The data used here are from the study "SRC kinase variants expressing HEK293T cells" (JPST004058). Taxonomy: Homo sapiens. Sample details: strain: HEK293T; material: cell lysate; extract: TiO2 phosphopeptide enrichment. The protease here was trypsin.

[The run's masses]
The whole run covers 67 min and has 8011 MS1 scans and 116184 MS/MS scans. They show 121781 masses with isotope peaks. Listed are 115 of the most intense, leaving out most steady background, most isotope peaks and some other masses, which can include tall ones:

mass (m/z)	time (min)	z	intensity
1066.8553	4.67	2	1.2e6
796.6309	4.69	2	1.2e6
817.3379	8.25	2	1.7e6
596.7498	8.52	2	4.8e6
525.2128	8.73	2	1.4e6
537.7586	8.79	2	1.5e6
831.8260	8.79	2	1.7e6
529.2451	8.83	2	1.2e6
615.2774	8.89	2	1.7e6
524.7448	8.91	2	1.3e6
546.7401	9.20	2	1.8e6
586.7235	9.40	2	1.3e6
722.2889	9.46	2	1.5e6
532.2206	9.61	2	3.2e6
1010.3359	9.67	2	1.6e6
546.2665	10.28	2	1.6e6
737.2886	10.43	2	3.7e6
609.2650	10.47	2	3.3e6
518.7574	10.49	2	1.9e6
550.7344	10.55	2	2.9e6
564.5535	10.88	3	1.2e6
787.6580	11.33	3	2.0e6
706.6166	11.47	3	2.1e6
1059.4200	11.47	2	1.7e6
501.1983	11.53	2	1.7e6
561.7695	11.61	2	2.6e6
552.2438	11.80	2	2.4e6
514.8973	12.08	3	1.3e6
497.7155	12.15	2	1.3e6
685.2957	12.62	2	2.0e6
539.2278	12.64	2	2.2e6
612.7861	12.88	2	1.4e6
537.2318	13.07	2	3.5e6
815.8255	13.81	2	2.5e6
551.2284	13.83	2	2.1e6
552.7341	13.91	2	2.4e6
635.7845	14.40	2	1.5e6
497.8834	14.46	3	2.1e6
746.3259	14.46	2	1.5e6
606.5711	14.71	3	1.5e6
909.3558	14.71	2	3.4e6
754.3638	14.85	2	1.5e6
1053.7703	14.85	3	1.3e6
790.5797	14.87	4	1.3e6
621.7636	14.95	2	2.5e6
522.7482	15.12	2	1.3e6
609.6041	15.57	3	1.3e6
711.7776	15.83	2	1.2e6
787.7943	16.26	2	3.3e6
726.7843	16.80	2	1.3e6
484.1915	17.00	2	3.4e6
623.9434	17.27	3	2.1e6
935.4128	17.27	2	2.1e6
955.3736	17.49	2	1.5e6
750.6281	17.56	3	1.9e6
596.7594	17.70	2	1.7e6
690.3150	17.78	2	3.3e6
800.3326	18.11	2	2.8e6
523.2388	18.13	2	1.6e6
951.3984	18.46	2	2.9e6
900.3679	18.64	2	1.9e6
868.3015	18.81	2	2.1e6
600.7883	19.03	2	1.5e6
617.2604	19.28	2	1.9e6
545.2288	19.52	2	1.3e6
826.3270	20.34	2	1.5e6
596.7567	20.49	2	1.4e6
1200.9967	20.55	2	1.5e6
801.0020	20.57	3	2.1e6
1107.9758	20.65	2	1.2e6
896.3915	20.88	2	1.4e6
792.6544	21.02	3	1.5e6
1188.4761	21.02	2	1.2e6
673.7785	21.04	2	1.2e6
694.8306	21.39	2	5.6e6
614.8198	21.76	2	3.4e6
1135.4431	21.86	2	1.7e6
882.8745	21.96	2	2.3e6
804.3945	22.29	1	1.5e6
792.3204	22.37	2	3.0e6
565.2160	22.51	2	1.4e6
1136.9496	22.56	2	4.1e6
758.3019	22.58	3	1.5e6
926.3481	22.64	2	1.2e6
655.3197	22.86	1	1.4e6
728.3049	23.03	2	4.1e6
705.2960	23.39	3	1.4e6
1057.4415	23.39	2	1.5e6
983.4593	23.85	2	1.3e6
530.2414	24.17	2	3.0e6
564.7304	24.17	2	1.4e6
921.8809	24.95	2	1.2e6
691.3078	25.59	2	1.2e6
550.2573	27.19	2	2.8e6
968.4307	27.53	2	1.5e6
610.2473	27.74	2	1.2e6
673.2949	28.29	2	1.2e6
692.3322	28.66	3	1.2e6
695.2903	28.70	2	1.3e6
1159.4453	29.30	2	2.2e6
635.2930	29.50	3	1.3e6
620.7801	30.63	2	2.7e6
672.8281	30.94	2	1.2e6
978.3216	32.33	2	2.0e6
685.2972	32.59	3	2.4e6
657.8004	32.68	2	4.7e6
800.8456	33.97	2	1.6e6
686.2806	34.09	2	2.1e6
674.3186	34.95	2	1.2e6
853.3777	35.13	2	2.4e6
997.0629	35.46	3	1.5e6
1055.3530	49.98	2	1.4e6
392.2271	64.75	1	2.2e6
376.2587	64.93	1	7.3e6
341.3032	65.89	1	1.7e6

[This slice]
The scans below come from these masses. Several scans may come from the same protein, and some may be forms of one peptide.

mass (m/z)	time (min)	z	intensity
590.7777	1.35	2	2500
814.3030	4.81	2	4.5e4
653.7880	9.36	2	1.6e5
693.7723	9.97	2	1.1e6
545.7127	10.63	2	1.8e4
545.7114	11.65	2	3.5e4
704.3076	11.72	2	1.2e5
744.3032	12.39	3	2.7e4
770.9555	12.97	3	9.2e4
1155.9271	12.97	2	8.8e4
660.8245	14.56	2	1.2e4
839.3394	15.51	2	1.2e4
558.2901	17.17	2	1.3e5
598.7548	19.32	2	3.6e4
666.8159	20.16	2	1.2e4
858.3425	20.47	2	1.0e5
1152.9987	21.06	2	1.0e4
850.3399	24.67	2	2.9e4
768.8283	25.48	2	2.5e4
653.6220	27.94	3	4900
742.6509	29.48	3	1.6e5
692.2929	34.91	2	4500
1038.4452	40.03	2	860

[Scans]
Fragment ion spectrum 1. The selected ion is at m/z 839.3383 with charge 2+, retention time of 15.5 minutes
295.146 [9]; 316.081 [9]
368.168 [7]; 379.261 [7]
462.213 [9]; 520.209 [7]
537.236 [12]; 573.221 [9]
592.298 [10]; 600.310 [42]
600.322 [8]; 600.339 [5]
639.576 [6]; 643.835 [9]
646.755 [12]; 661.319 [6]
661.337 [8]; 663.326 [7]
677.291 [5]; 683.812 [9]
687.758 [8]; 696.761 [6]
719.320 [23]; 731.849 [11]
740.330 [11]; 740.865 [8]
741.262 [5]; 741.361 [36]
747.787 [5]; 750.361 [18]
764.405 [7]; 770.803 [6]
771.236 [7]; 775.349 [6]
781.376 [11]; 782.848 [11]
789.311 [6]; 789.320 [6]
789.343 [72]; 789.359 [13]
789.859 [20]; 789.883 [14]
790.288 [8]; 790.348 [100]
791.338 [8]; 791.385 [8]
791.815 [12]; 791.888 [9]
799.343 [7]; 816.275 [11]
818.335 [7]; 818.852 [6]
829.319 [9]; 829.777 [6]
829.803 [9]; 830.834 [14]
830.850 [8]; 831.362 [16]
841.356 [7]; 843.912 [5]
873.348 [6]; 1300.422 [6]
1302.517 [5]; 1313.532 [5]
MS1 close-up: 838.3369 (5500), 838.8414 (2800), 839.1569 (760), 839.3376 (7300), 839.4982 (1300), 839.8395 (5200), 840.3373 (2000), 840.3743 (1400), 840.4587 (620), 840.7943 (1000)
What each peak is: 790.35 is prec-98(2+), 600.31 is y_12(2+), 830.83 is prec-17(2+), 683.81 is y_13(2+), 661.32 is y_7
Best match: SGS(ph)S(ph)PGLRDGSGTPSR (30%) or S(ph)GSS(ph)PGLRDGSGTPSR (25%) or anything else (45%)
The doubt is over which residue is modified.
From: Serine/arginine repetitive matrix protein 2 (SRRM2, Q9UQ35), if the peptide is right

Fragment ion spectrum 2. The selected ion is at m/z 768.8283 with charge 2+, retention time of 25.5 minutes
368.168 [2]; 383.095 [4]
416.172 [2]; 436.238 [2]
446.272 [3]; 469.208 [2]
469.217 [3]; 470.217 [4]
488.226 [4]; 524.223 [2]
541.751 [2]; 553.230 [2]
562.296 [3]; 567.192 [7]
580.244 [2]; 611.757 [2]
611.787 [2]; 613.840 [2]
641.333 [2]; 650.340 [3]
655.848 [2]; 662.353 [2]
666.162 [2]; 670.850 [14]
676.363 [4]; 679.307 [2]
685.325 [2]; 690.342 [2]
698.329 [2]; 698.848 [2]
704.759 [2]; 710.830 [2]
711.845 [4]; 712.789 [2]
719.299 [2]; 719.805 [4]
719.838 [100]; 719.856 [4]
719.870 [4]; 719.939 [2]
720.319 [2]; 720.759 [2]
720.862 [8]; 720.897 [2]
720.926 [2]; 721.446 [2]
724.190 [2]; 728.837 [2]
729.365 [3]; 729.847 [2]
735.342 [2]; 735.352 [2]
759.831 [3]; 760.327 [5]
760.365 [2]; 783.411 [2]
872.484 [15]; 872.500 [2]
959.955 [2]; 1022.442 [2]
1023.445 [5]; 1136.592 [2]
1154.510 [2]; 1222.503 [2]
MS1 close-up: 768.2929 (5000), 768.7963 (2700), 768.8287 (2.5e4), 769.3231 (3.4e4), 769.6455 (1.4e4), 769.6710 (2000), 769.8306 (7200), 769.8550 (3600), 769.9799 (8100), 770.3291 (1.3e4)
What each peak is: 719.84 is prec-98(2+), 872.48 is y_8, 567.19 is b_5-98, 760.33 is prec-17(2+), 676.36 is y_6, 446.27 is y_4, 759.83 is prec-18(2+), 685.33 is y_12(2+), 1022.44 is y_9-17
Best match: S(ph)RSSS(ph)PVTELASR (65%) or SRS(ph)SS(ph)PVTELASR (5%) or S(ph)RSS(ph)SPVTELASR (5%) or S(ph)RS(ph)SSPVTELASR (5%) or anything else (20%)
The doubt is over which residue is modified.
From: Serine/arginine repetitive matrix protein 2 (SRRM2, Q9UQ35)

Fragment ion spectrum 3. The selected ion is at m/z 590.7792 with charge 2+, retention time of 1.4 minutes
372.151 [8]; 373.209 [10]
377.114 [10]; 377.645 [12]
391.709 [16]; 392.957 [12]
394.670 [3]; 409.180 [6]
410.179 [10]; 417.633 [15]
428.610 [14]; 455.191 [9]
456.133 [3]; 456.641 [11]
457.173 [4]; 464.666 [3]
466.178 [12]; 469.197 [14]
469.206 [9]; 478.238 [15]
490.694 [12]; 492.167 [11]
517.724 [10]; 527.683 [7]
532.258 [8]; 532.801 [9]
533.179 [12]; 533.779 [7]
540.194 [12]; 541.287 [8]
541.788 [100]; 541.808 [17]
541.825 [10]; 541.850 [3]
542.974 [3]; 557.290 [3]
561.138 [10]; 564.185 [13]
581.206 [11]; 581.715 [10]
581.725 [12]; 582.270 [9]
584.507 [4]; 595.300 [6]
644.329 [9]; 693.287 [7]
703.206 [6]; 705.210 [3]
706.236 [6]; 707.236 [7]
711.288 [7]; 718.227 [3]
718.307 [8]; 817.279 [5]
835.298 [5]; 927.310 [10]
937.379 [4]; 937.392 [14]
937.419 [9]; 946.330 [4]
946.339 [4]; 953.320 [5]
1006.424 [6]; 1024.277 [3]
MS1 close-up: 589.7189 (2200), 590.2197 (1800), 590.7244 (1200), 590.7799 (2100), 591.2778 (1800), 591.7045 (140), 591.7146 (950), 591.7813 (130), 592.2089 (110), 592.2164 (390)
What each peak is: 541.79 is prec-98(2+), 391.71 is y_7-18(2+), 937.39 is b_8, 469.20 is b_8(2+), 373.21 is y_3, 517.72 is b_9(2+), 582.27 is prec-17(2+), 644.33 is y_6, 711.29 is b_6, 693.29 is b_6-18, 1006.42 is y_9-18, 557.29 is y_5
Best match: RGS(ph)RSSPEPK (80%) or RGSRS(ph)SPEPK (10%) or RGSRSS(ph)PEPK (5%)
The doubt is over which residue is modified.
From: Serine/arginine repetitive matrix protein 2 (SRRM2, Q9UQ35)

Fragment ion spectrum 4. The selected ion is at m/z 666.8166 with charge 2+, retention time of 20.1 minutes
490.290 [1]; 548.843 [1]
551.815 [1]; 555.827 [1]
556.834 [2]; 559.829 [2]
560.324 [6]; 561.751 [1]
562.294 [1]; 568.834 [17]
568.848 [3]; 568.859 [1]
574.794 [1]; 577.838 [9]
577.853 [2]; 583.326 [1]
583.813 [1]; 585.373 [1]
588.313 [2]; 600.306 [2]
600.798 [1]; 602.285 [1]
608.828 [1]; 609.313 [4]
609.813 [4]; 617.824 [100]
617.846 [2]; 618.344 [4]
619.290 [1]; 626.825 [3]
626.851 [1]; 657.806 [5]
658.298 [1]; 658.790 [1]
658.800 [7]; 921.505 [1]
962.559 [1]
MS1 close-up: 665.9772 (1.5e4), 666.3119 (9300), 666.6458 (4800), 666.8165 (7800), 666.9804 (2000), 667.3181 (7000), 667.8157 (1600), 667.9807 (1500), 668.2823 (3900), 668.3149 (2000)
What each peak is: 617.82 is prec-98(2+), 657.81 is prec-18(2+), 574.79 is y_9-17(2+), 658.30 is prec-17(2+), 585.37 is y_5
Best match: S(ph)RSRT(ph)PLISR (25%) or SRS(ph)RT(ph)PLISR (15%) or S(ph)RS(ph)RTPLISR (15%) or anything else (45%)
The doubt is over which residue is modified.
From: Serine/arginine repetitive matrix protein 2 (SRRM2, Q9UQ35), if the peptide is right

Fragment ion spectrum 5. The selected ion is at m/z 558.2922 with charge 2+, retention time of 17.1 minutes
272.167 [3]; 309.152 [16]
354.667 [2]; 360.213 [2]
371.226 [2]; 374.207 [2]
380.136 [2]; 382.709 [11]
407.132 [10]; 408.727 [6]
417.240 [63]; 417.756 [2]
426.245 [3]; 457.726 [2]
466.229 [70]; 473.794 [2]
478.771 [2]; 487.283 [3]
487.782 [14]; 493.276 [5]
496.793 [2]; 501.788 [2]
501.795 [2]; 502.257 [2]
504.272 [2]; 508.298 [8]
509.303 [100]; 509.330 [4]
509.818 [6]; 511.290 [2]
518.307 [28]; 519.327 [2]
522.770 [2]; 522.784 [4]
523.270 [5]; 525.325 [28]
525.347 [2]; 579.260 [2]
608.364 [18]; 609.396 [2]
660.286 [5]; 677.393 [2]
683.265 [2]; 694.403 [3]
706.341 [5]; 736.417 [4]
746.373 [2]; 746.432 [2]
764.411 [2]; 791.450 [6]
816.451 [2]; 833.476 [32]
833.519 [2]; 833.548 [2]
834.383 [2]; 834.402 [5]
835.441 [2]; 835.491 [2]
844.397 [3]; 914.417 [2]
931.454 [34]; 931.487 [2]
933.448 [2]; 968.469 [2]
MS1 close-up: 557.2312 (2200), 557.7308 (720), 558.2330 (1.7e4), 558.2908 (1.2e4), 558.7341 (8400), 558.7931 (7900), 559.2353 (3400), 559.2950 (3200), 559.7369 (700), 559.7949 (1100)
What each peak is: 509.30 is prec-98(2+), 466.23 is y_7(2+), 417.24 is y_7-98(2+), 931.45 is y_7, 833.48 is y_7-98, 525.33 is y_4, 608.36 is y_5-98, 407.13 is internal PQT(ph), 508.30 is y_4-17, 834.40 is y_6, 493.28 is b_5-98, 660.29 is internal PQT(ph)PR, 706.34 is y_5, 736.42 is y_6-98, 272.17 is y_2, 844.40 is b_7, 746.43 is b_7-98, 914.42 is y_7-17, 522.77 is y_8(2+)
Best match: ALPQT(ph)PRPR (99%)
From: Serine/arginine repetitive matrix protein 2 (SRRM2, Q9UQ35)

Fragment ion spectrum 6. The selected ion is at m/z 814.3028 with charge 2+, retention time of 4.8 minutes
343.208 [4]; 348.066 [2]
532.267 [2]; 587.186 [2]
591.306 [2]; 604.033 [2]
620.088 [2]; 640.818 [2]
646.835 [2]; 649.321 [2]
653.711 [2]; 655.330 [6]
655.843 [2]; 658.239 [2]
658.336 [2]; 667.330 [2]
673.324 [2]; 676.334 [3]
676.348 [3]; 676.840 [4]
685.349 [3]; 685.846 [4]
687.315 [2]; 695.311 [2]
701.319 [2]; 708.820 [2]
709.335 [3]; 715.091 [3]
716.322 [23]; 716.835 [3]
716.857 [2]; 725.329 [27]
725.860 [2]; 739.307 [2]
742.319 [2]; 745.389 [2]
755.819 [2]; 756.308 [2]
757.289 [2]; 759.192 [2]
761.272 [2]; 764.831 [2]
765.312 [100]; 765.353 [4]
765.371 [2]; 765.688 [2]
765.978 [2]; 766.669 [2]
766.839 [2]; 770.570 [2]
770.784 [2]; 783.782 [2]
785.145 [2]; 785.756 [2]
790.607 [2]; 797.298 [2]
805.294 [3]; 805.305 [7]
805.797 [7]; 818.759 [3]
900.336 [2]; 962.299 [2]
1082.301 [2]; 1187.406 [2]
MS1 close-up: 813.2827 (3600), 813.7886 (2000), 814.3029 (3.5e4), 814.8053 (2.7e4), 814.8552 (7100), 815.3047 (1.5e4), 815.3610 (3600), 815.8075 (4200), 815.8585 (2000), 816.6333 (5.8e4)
What each peak is: none made
Best match: no confident match

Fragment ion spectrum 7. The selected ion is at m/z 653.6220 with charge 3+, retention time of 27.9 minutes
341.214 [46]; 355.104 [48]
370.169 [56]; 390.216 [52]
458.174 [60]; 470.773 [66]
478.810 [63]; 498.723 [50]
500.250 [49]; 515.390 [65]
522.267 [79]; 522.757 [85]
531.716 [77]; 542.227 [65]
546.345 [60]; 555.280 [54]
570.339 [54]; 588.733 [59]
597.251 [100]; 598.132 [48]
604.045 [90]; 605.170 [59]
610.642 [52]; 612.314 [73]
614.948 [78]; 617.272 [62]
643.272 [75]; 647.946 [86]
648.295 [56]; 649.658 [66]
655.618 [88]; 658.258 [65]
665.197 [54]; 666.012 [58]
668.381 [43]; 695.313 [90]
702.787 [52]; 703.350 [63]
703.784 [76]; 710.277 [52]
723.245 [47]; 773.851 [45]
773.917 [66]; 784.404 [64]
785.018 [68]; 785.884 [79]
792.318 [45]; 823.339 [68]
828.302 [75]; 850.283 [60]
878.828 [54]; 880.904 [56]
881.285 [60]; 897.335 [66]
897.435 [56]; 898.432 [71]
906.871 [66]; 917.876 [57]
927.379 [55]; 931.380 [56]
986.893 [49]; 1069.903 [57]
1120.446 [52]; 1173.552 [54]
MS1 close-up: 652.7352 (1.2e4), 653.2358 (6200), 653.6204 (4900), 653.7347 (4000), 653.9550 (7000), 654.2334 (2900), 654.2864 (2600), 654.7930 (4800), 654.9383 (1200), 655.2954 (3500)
What each peak is: 647.95 is prec-17(3+), 522.76 is b_10(2+), 531.72 is y_7(2+), 906.87 is b_15(2+), 897.34 is y_6-18, 458.17 is y_6(2+), 588.73 is y_9(2+), 370.17 is b_3-17, 897.44 is b_9, 555.28 is b_5, 702.79 is y_11(2+), 668.38 is b_6
Best match: TREPALDGGFQMHY(ph)EK (90%)
From: EP300-interacting inhibitor of differentiation 1 (EID1, Q9Y6B2)

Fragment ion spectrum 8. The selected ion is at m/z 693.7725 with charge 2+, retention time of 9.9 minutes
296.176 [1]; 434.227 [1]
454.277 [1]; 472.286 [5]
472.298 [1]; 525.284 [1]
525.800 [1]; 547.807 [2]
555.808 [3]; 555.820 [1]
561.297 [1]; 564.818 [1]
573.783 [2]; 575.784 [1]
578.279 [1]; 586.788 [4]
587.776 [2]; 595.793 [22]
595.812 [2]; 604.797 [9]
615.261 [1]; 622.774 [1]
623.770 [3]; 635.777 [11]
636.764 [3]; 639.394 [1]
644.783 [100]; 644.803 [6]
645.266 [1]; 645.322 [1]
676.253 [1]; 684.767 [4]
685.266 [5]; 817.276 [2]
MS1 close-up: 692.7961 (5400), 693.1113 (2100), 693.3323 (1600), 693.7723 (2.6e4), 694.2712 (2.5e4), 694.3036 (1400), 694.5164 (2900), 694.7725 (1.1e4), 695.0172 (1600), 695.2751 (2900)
What each peak is: 644.78 is prec-98(2+), 685.27 is prec-17(2+), 472.29 is y_4, 684.77 is prec-18(2+), 817.28 is b_6-98, 454.28 is y_4-18
Best match: S(ph)RS(ph)RTS(ph)PVTR (30%) or S(ph)RSRT(ph)S(ph)PVTR (10%) or SRS(ph)RT(ph)S(ph)PVTR (5%) or anything else (55%)
The doubt is over which residue is modified.
From: Serine/arginine repetitive matrix protein 2 (SRRM2, Q9UQ35), if the peptide is right

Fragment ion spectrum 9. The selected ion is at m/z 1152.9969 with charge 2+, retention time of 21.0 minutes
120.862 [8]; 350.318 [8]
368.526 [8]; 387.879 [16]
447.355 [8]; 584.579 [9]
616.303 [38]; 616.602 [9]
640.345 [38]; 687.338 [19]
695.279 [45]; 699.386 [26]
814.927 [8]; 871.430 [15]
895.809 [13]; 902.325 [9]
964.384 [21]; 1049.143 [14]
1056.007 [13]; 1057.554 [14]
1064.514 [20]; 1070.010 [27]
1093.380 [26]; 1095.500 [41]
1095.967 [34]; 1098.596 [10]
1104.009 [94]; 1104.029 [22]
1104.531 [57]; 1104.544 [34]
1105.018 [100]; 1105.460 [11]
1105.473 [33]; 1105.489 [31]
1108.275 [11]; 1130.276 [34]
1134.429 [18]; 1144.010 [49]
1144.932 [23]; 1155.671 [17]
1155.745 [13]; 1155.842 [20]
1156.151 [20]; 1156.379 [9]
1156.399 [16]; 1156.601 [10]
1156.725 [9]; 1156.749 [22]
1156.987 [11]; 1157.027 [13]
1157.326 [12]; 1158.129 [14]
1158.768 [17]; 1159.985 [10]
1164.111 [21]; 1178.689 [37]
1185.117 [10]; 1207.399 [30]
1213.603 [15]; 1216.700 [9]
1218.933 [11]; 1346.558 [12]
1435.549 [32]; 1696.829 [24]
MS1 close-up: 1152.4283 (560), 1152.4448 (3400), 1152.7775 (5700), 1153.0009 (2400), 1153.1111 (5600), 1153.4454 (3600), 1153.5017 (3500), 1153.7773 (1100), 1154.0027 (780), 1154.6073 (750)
What each peak is: 1104.01 is prec-98(2+), 1144.01 is prec-18(2+), 616.30 is y_5, 1207.40 is b_10, 687.34 is y_6, 1213.60 is y_11, 871.43 is y_8, 1098.60 is y_10
Best match: S(ph)RSGSS(ph)QELDVKPSASPQER (30%) or S(ph)RSGS(ph)SQELDVKPSASPQER (30%) or S(ph)RS(ph)GSSQELDVKPSASPQER (25%) or anything else (15%)
The doubt is over which residue is modified.
From: Serine/arginine repetitive matrix protein 2 (SRRM2, Q9UQ35)

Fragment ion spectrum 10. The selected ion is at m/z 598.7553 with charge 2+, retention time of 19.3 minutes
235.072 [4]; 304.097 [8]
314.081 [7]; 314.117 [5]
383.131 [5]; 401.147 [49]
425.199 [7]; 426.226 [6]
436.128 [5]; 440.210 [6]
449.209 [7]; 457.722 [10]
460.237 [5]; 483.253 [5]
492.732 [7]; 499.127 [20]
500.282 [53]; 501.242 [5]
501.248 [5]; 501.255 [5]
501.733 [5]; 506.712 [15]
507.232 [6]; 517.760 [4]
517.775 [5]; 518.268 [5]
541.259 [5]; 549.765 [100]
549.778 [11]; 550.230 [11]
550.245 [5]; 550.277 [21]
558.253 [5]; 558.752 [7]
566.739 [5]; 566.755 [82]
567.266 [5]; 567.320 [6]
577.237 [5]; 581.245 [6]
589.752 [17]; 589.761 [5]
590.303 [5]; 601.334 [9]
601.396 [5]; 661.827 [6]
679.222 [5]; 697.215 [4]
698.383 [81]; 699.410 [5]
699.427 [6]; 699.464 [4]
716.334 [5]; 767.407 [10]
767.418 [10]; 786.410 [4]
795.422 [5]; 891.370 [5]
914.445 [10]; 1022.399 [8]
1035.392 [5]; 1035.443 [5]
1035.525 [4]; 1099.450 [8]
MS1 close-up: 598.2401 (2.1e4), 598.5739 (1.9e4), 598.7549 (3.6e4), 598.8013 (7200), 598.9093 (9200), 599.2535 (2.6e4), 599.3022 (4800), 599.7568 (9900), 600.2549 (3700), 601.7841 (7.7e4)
What each peak is: 549.77 is prec-98(2+), 566.76 is prec-64(2+), 698.38 is y_6, 500.28 is y_4, 401.15 is b_4-98, 499.13 is b_4, 589.75 is prec-18(2+), 506.71 is y_8(2+), 550.23 is y_9(2+), 914.45 is y_8-98, 767.41 is y_7-98, 457.72 is y_8-98(2+), 601.33 is y_5, 1099.45 is y_9, 1022.40 is b_9, 314.12 is b_3-18, 501.24 is y_9-98(2+), 483.25 is y_4-17, 679.22 is b_6-18
Best match: PSM(ox)S(ph)PTPLDR (99%)
From: Serine/arginine repetitive matrix protein 2 (SRRM2, Q9UQ35)

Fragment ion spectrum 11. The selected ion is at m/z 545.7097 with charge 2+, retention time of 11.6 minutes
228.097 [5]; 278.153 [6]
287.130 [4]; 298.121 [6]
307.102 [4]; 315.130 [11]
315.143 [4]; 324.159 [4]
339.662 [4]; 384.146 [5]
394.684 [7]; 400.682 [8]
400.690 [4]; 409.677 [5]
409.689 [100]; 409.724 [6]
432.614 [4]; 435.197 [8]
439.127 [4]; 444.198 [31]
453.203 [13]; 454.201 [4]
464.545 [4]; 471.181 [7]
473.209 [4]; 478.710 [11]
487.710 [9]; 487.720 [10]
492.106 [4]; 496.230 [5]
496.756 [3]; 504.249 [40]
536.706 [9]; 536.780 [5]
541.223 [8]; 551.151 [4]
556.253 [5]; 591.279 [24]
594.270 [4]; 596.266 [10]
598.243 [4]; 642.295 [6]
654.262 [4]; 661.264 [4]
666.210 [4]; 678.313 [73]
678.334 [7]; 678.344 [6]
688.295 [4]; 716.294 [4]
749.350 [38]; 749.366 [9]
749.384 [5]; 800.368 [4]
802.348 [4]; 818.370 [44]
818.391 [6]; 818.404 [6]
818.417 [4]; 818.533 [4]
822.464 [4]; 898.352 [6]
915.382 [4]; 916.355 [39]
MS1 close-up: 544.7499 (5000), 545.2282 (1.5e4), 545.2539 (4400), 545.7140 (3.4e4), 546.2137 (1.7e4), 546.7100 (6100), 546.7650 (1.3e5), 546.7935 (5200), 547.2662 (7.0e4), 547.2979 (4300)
What each peak is: 409.69 is y_8-98(2+), 678.31 is y_6, 818.37 is y_8-98, 504.25 is y_4, 916.36 is y_8, 749.35 is y_7, 591.28 is y_5, 453.20 is y_9-98(2+), 315.13 is b_4-98, 536.71 is prec-18(2+), 278.15 is y_2, 666.21 is b_7-18, 339.66 is y_6(2+)
Best match: SSS(ph)ASSPEMK (99%)
From: Serine/arginine repetitive matrix protein 2 (SRRM2, Q9UQ35)

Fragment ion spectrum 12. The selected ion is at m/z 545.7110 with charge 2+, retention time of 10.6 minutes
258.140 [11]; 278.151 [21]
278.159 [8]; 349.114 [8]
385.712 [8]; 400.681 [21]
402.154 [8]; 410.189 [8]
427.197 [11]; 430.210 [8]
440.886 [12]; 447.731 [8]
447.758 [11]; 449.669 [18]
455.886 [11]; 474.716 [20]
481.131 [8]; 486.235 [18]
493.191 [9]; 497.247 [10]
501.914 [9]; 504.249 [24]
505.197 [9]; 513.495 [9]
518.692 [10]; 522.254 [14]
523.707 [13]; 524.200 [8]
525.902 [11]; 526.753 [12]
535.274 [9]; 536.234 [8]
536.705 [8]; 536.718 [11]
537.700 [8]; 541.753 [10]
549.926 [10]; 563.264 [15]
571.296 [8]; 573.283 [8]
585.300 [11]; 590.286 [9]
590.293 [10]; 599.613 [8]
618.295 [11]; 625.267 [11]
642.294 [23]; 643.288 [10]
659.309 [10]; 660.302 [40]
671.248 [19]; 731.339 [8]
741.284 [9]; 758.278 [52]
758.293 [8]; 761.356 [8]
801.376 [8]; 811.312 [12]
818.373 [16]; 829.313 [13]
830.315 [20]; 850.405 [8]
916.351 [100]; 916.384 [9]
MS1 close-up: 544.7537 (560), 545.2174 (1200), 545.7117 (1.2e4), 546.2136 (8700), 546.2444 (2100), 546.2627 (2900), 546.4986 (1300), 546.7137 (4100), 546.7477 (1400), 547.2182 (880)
Same precursor as scan 11. A modification may sit on another residue here, which would move the fragments between the two sites. The peaks in common include that scan's y_2, y_4 and y_8.
What each peak is: 916.35 is y_8, 758.28 is y_6, 660.30 is y_6-98, 504.25 is y_4, 278.15 is y_2, 671.25 is y_5, 486.24 is y_4-18, 449.67 is y_8-18(2+), 818.37 is y_8-98, 829.31 is y_7, 811.31 is y_7-18, 493.19 is y_9-18(2+), 481.13 is internal SS(ph)PE, 731.34 is y_7-98, 536.71 is prec-18(2+)
Best match: SSSASS(ph)PEMK (98%)
From: Serine/arginine repetitive matrix protein 2 (SRRM2, Q9UQ35)

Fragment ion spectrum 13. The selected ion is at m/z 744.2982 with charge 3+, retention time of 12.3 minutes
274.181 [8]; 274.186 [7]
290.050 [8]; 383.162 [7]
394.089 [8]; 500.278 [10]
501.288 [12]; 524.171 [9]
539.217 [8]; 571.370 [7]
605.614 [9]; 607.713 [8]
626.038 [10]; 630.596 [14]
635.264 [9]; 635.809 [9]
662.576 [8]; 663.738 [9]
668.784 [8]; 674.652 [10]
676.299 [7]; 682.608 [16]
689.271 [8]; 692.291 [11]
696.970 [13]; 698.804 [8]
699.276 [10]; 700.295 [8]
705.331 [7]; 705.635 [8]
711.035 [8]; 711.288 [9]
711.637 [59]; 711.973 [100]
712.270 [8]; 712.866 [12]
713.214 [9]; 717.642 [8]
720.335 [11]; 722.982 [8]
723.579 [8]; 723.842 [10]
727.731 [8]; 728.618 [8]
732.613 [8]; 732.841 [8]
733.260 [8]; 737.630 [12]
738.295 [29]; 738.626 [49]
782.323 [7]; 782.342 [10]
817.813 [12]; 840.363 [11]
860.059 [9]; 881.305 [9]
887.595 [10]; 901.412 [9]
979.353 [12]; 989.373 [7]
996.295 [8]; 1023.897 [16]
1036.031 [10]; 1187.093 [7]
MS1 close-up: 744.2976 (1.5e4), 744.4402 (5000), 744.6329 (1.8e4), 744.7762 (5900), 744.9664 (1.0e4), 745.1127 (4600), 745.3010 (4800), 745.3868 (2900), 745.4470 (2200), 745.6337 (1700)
What each peak is: 711.97 is prec-98(3+) M+1, 711.64 is prec-98(3+), 738.63 is prec-17(3+), 738.30 is prec-18(3+), 682.61 is y_17(3+), 979.35 is b_17(2+), 500.28 is y_4, 635.81 is y_11(2+), 732.84 is y_13-18(2+), 383.16 is b_4-98, 274.19 is y_2
Best match: GQS(ph)QTS(ph)PDHRSDTSSPEVR (10%) or GQSQTS(ph)PDHRSDTSS(ph)PEVR (10%) or GQSQT(ph)S(ph)PDHRSDTSSPEVR (10%) or GQSQTS(ph)PDHRS(ph)DTSSPEVR (5%) or anything else (65%)
The doubt is over which residue is modified.
From: Serine/arginine repetitive matrix protein 2 (SRRM2, Q9UQ35), if the peptide is right

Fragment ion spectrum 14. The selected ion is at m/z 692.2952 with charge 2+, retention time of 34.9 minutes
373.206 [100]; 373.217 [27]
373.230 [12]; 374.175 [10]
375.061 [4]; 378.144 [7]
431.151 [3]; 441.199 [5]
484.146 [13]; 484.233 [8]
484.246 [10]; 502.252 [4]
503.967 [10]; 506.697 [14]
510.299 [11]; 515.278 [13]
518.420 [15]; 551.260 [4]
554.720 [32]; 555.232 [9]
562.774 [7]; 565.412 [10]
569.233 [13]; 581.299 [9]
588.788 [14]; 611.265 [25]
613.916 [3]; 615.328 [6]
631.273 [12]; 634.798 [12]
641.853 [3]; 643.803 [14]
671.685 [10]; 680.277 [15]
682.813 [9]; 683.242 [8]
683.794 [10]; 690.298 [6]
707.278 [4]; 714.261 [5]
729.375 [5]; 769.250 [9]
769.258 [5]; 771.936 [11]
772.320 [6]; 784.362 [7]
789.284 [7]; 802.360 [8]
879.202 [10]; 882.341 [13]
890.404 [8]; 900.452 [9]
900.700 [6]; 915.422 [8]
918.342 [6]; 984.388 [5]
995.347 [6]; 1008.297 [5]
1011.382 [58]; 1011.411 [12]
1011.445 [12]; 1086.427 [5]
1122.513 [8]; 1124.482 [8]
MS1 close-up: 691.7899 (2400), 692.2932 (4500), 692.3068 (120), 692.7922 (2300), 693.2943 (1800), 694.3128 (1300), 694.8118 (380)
What each peak is: 373.21 is y_4, 1011.38 is b_8, 554.72 is b_9(2+), 611.27 is b_10(2+), 882.34 is b_7, 484.15 is b_3, 374.18 is internal MLE, 484.25 is y_5-18, 900.45 is y_9, 769.25 is b_6, 784.36 is b_7-98, 615.33 is y_6, 502.25 is y_5
Best match: C(cam)RS(ph)PGMLEPLGS (99%)
From: Serine/arginine repetitive matrix protein 2 (SRRM2, Q9UQ35)

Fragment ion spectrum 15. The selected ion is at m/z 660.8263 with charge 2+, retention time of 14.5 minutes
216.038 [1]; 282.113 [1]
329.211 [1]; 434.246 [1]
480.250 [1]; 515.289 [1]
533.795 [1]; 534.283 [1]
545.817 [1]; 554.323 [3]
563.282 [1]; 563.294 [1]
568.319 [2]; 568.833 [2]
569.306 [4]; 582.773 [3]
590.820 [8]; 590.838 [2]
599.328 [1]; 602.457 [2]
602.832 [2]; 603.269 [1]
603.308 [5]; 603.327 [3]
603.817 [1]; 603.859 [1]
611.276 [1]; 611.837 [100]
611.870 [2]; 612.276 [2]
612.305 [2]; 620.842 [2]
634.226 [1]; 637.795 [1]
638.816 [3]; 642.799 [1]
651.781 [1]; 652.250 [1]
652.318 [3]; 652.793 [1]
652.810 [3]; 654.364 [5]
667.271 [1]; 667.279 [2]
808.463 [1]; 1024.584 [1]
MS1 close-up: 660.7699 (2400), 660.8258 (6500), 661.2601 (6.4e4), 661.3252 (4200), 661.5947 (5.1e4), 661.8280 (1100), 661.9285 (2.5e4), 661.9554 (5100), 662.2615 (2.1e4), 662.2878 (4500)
What each peak is: 611.84 is prec-98(2+), 654.36 is y_5, 603.31 is y_9(2+), 569.31 is b_5-98, 652.32 is prec-17(2+), 554.32 is y_9-98(2+), 667.28 is b_5
Best match: DTLRT(ph)PPRER (50%) or DT(ph)LRTPPRER (5%) or anything else (45%)
The doubt is over which residue is modified.
From: Serine/arginine repetitive matrix protein 2 (SRRM2, Q9UQ35), if the peptide is right

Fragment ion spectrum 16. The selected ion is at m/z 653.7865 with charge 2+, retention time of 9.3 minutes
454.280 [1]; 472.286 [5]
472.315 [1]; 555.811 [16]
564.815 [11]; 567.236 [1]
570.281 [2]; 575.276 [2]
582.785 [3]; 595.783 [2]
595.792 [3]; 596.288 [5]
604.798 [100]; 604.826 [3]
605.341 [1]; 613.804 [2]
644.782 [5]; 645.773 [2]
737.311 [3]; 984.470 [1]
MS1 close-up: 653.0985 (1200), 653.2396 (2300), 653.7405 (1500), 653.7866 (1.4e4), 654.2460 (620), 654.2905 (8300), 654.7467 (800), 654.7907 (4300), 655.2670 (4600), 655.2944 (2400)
What each peak is: 604.80 is prec-98(2+), 644.78 is prec-18(2+), 472.29 is y_4, 737.31 is b_6-98, 570.28 is y_9(2+), 454.28 is y_4-18, 567.24 is b_4
Best match: S(ph)RSRTS(ph)PVTR (55%) or SRS(ph)RTS(ph)PVTR (25%) or anything else (20%)
The doubt is over which residue is modified.
From: Serine/arginine repetitive matrix protein 2 (SRRM2, Q9UQ35), if the peptide is right

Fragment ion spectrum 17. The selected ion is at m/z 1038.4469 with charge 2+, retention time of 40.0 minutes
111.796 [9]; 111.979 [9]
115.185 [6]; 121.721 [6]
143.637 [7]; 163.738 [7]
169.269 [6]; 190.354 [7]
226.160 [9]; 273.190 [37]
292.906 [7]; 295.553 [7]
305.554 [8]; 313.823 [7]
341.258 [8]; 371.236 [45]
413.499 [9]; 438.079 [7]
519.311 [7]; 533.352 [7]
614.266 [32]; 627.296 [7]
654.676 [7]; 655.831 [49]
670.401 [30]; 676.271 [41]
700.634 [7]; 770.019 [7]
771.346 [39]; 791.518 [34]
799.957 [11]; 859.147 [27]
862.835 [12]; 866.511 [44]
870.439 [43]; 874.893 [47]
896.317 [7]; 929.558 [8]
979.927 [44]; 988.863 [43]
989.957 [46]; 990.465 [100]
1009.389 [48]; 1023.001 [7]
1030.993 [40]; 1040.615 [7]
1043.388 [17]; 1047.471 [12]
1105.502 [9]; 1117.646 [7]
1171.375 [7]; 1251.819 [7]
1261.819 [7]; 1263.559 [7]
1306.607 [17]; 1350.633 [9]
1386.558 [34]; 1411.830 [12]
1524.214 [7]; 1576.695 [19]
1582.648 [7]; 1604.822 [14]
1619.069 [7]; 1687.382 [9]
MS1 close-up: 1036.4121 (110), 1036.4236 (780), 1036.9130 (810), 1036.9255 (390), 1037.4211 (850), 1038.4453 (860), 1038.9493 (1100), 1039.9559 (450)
What each peak is: 371.24 is y_3, 866.51 is y_8, 676.27 is b_7, 670.40 is y_6, 1043.39 is b_10
Best match: AGMSSNQS(ph)ISS(ph)PVLDAVPR (70%) or AGMSSNQSIS(ph)S(ph)PVLDAVPR (10%) or AGMSSNQS(ph)IS(ph)SPVLDAVPR (5%) or anything else (15%)
The doubt is over which residue is modified.
From: Serine/arginine repetitive matrix protein 2 (SRRM2, Q9UQ35)

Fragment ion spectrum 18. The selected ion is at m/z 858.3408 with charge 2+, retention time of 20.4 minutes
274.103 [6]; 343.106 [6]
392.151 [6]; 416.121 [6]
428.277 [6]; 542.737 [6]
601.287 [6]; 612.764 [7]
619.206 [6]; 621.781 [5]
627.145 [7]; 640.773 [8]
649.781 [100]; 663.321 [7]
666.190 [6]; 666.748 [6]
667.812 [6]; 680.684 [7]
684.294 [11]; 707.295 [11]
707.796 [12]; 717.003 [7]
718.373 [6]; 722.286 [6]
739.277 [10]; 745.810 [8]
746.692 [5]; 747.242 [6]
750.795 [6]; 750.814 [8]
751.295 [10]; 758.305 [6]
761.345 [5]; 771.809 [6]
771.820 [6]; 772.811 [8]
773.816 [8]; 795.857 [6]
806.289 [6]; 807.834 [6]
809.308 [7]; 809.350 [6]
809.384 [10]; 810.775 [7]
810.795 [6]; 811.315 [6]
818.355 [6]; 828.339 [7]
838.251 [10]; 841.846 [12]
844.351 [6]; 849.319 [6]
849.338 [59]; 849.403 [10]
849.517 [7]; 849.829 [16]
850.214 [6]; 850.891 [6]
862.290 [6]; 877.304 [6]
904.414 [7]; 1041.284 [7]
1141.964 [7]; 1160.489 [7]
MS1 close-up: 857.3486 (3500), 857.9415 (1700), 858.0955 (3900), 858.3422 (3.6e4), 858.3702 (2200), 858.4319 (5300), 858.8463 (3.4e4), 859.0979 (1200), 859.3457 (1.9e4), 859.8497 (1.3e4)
What each peak is: 849.34 is prec-18(2+), 849.83 is prec-17(2+), 751.30 is y_12(2+) M+1, 1160.49 is y_10, 849.32 is a_7, 750.80 is y_12(2+), 809.35 is prec-98(2+), 877.30 is b_7, 806.29 is b_6
Best match: TNPY(ph)SYAM(ox)STEEAR (75%) or TNPYSY(ph)AM(ox)STEEAR (10%) or anything else (15%)
The doubt is over which residue is modified.
From: Baculoviral IAP repeat-containing protein 2 (BIRC2, Q13490)

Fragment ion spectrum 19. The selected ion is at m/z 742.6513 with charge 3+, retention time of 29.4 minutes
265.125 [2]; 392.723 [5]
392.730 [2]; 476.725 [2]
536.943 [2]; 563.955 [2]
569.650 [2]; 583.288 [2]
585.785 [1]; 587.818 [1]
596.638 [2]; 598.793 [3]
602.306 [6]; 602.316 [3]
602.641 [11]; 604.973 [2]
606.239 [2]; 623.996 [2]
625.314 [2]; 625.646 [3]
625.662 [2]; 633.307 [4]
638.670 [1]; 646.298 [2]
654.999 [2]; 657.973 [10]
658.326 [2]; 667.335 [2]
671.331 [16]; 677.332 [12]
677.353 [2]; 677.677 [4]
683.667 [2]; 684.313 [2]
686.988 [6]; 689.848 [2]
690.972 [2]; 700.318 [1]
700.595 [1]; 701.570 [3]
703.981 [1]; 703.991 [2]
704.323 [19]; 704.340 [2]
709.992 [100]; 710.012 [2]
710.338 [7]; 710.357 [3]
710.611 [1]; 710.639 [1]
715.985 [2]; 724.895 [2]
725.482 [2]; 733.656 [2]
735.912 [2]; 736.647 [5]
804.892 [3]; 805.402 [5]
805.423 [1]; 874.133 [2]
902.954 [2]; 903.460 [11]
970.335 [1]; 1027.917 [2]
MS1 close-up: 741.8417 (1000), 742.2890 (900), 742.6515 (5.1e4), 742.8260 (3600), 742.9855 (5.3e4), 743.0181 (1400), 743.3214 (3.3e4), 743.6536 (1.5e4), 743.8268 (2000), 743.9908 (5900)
What each peak is: 709.99 is prec-98(3+), 602.64 is y_15(3+) M+1, 657.97 is y_16(3+), 602.31 is y_15(3+), 392.72 is y_6(2+), 736.65 is prec-18(3+), 633.31 is y_10(2+), 804.89 is y_13(2+), 902.95 is y_15(2+), 689.85 is y_11(2+)
Best match: S(ph)SS(ph)PVTELASRS(ph)PIRQDR (30%) or SS(ph)S(ph)PVTELASRS(ph)PIRQDR (15%) or S(ph)S(ph)SPVTELASRS(ph)PIRQDR (5%) or anything else (50%)
The doubt is over which residue is modified.
From: Serine/arginine repetitive matrix protein 2 (SRRM2, Q9UQ35), if the peptide is right

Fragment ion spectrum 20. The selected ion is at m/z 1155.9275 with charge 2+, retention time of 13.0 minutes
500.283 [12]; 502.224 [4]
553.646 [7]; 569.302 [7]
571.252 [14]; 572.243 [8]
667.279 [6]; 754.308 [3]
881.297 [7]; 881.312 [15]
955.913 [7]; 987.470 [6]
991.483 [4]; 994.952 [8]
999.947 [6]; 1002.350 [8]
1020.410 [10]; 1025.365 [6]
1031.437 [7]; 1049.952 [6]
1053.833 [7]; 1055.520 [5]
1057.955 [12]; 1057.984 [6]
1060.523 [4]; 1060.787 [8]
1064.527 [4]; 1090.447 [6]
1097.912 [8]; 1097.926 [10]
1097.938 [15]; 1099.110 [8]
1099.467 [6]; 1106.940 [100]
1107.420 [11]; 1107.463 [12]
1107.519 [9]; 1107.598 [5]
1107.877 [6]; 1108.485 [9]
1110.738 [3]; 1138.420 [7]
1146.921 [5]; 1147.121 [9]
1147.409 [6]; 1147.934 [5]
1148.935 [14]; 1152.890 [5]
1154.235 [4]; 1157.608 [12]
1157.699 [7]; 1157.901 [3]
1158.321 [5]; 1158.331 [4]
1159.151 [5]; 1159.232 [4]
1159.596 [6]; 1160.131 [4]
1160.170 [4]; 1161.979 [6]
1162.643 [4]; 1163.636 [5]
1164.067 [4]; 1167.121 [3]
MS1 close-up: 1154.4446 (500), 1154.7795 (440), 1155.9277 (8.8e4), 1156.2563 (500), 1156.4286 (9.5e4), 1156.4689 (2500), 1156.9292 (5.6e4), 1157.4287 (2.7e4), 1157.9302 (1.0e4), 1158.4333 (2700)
What each peak is: 1106.94 is prec-98(2+), 571.25 is b_6-98, 500.28 is y_4, 569.30 is y_5-98, 881.30 is b_8, 667.28 is y_5, 1147.41 is prec-17(2+), 1146.92 is prec-18(2+), 502.22 is b_5, 754.31 is y_6
Best match: GQSQTS(ph)PDHRS(ph)DTSS(ph)PEVR (40%) or GQSQTS(ph)PDHRSDTS(ph)S(ph)PEVR (20%) or GQSQTS(ph)PDHRSDT(ph)SS(ph)PEVR (15%) or anything else (25%)
The doubt is over which residue is modified.
From: Serine/arginine repetitive matrix protein 2 (SRRM2, Q9UQ35), if the peptide is right

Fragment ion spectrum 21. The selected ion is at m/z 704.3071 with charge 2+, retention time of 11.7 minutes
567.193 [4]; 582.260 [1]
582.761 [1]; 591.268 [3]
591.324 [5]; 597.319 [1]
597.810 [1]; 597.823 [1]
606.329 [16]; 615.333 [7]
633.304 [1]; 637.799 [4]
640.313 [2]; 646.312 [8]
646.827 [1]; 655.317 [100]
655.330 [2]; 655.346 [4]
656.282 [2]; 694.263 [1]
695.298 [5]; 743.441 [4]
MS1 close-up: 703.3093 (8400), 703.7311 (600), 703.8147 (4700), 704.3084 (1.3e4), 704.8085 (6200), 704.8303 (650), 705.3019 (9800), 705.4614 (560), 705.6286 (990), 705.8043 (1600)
What each peak is: 655.32 is prec-98(2+), 695.30 is prec-18(2+), 743.44 is y_6, 567.19 is b_5-98, 582.76 is b_10-98(2+) M+1, 582.26 is b_10-98(2+)
Best match: S(ph)SRSS(ph)PELTRK (20%) or SS(ph)RSS(ph)PELTRK (15%) or SSRS(ph)S(ph)PELTRK (15%) or anything else (50%)
The doubt is over which residue is modified.
From: Serine/arginine repetitive matrix protein 2 (SRRM2, Q9UQ35), if the peptide is right

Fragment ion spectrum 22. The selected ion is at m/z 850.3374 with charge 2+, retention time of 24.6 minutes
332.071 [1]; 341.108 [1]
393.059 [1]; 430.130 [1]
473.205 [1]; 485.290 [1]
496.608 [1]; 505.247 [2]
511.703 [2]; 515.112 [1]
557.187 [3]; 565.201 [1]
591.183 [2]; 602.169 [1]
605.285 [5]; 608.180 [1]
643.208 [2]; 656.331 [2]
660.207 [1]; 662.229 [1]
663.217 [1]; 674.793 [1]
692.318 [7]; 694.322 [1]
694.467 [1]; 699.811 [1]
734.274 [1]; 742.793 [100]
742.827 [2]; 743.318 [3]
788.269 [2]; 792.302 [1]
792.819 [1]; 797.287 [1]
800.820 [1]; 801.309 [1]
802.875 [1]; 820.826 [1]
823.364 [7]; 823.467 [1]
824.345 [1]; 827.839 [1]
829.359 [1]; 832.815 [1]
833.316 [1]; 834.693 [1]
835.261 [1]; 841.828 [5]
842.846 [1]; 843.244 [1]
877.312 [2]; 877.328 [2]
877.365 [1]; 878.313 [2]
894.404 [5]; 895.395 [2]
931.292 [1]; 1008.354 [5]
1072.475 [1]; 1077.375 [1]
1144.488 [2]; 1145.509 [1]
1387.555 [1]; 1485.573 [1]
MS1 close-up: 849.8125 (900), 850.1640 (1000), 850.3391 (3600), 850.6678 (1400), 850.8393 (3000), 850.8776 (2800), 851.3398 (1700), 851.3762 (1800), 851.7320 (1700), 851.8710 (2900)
What each peak is: 742.79 is y_12(2+), 823.36 is y_7, 692.32 is y_6, 894.40 is y_8, 841.83 is prec-17(2+), 605.29 is y_5, 1008.35 is b_8, 788.27 is b_6-18, 878.31 is b_7 M+1, 591.18 is internal PY(ph)SY, 877.31 is b_7, 1144.49 is y_10, 643.21 is b_5, 734.27 is y_12-17(2+), 1077.38 is b_9-18, 877.37 is y_8-17
Best match: TNPY(ph)SYAMSTEEAR (99%)
From: Baculoviral IAP repeat-containing protein 2 (BIRC2, Q13490)

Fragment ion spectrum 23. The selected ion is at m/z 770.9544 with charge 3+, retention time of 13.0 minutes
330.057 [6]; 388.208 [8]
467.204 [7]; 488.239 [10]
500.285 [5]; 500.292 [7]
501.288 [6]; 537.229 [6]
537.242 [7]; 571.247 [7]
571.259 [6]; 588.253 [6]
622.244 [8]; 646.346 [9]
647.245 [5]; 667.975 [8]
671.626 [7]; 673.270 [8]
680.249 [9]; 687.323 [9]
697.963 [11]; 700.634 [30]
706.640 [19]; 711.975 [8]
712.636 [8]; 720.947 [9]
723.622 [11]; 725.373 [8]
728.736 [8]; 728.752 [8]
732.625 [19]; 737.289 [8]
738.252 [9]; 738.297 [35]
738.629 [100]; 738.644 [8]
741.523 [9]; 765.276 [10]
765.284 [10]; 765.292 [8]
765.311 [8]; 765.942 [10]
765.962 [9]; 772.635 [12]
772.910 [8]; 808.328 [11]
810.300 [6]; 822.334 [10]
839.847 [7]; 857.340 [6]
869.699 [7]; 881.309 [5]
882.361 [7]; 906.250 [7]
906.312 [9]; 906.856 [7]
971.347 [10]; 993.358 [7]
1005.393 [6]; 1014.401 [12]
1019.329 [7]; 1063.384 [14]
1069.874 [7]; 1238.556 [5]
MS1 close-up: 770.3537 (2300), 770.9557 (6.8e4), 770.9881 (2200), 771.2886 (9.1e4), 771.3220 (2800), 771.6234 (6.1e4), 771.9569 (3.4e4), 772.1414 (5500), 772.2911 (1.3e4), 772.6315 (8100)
What each peak is: 738.30 is prec-98(3+), 1063.38 is y_17(2+), 1014.40 is y_17-98(2+), 765.28 is prec-17(3+), 680.25 is y_16(3+), 737.29 is y_6-17, 622.24 is b_11-98(2+), 728.75 is b_12(2+), 906.86 is y_15-98(2+), 1019.33 is b_17(2+), 571.25 is b_6-98, 881.31 is b_8, 500.29 is y_4, 647.25 is y_10(2+)
Best match: GQSQTS(ph)PDHRS(ph)DTSS(ph)PEVR (45%) or GQSQTS(ph)PDHRS(ph)DTS(ph)SPEVR (10%) or GQSQT(ph)SPDHRS(ph)DTSS(ph)PEVR (5%) or anything else (40%)
The doubt is over which residue is modified.
From: Serine/arginine repetitive matrix protein 2 (SRRM2, Q9UQ35), if the peptide is right

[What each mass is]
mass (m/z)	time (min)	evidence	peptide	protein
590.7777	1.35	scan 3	RGS(ph)RSSPEPK (site uncertain)	SRRM2
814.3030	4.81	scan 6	no label	-
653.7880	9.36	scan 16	S(ph)RSRTS(ph)PVTR (uncertain)	SRRM2, if the peptide is right
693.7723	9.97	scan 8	S(ph)RS(ph)RTS(ph)PVTR (only a guess)	SRRM2, if the peptide is right
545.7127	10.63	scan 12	SSSASS(ph)PEMK	SRRM2
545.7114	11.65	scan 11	SSS(ph)ASSPEMK	SRRM2
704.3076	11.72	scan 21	S(ph)SRSS(ph)PELTRK (only a guess)	SRRM2, if the peptide is right
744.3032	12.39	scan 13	GQS(ph)QTS(ph)PDHRSDTSSPEVR (only a guess)	SRRM2, if the peptide is right
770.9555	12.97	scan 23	GQSQTS(ph)PDHRS(ph)DTSS(ph)PEVR (only a guess)	SRRM2, if the peptide is right
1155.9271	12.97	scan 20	GQSQTS(ph)PDHRS(ph)DTSS(ph)PEVR (only a guess)	SRRM2, if the peptide is right
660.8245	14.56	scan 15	DTLRT(ph)PPRER (uncertain)	SRRM2, if the peptide is right
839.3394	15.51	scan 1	SGS(ph)S(ph)PGLRDGSGTPSR (only a guess)	SRRM2, if the peptide is right
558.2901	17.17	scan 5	ALPQT(ph)PRPR	SRRM2
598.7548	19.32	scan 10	PSM(ox)S(ph)PTPLDR	SRRM2
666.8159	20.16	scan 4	S(ph)RSRT(ph)PLISR (only a guess)	SRRM2, if the peptide is right
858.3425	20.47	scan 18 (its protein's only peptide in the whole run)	TNPY(ph)SYAM(ox)STEEAR (site uncertain)	BIRC2 (rests on one peptide)
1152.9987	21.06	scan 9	S(ph)RSGSS(ph)QELDVKPSASPQER (site uncertain)	SRRM2
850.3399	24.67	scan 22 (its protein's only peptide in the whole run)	TNPY(ph)SYAMSTEEAR	BIRC2 (rests on one peptide)
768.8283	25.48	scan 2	S(ph)RSSS(ph)PVTELASR (site uncertain)	SRRM2
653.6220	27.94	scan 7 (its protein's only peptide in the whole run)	TREPALDGGFQMHY(ph)EK	EID1 (rests on one peptide)
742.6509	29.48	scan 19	S(ph)SS(ph)PVTELASRS(ph)PIRQDR (only a guess)	SRRM2, if the peptide is right
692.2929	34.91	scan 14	C(cam)RS(ph)PGMLEPLGS	SRRM2
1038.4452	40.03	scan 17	AGMSSNQS(ph)ISS(ph)PVLDAVPR (site uncertain)	SRRM2

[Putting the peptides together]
- Scans 2, 3, 5, 9, 10, 11, 12, 14 and 17: 8 peptides of Serine/arginine repetitive matrix protein 2 (SRRM2, Q9UQ35). These scans cover residues 1099-1111, 1394-1412, 1419-1428, 1488-1496, 1537-1556, 1670-1679 and 2120-2141 of its 2752 residues. Scans 1, 4, 8, 13, 15, 16, 19, 20, 21 and 23 may belong here too.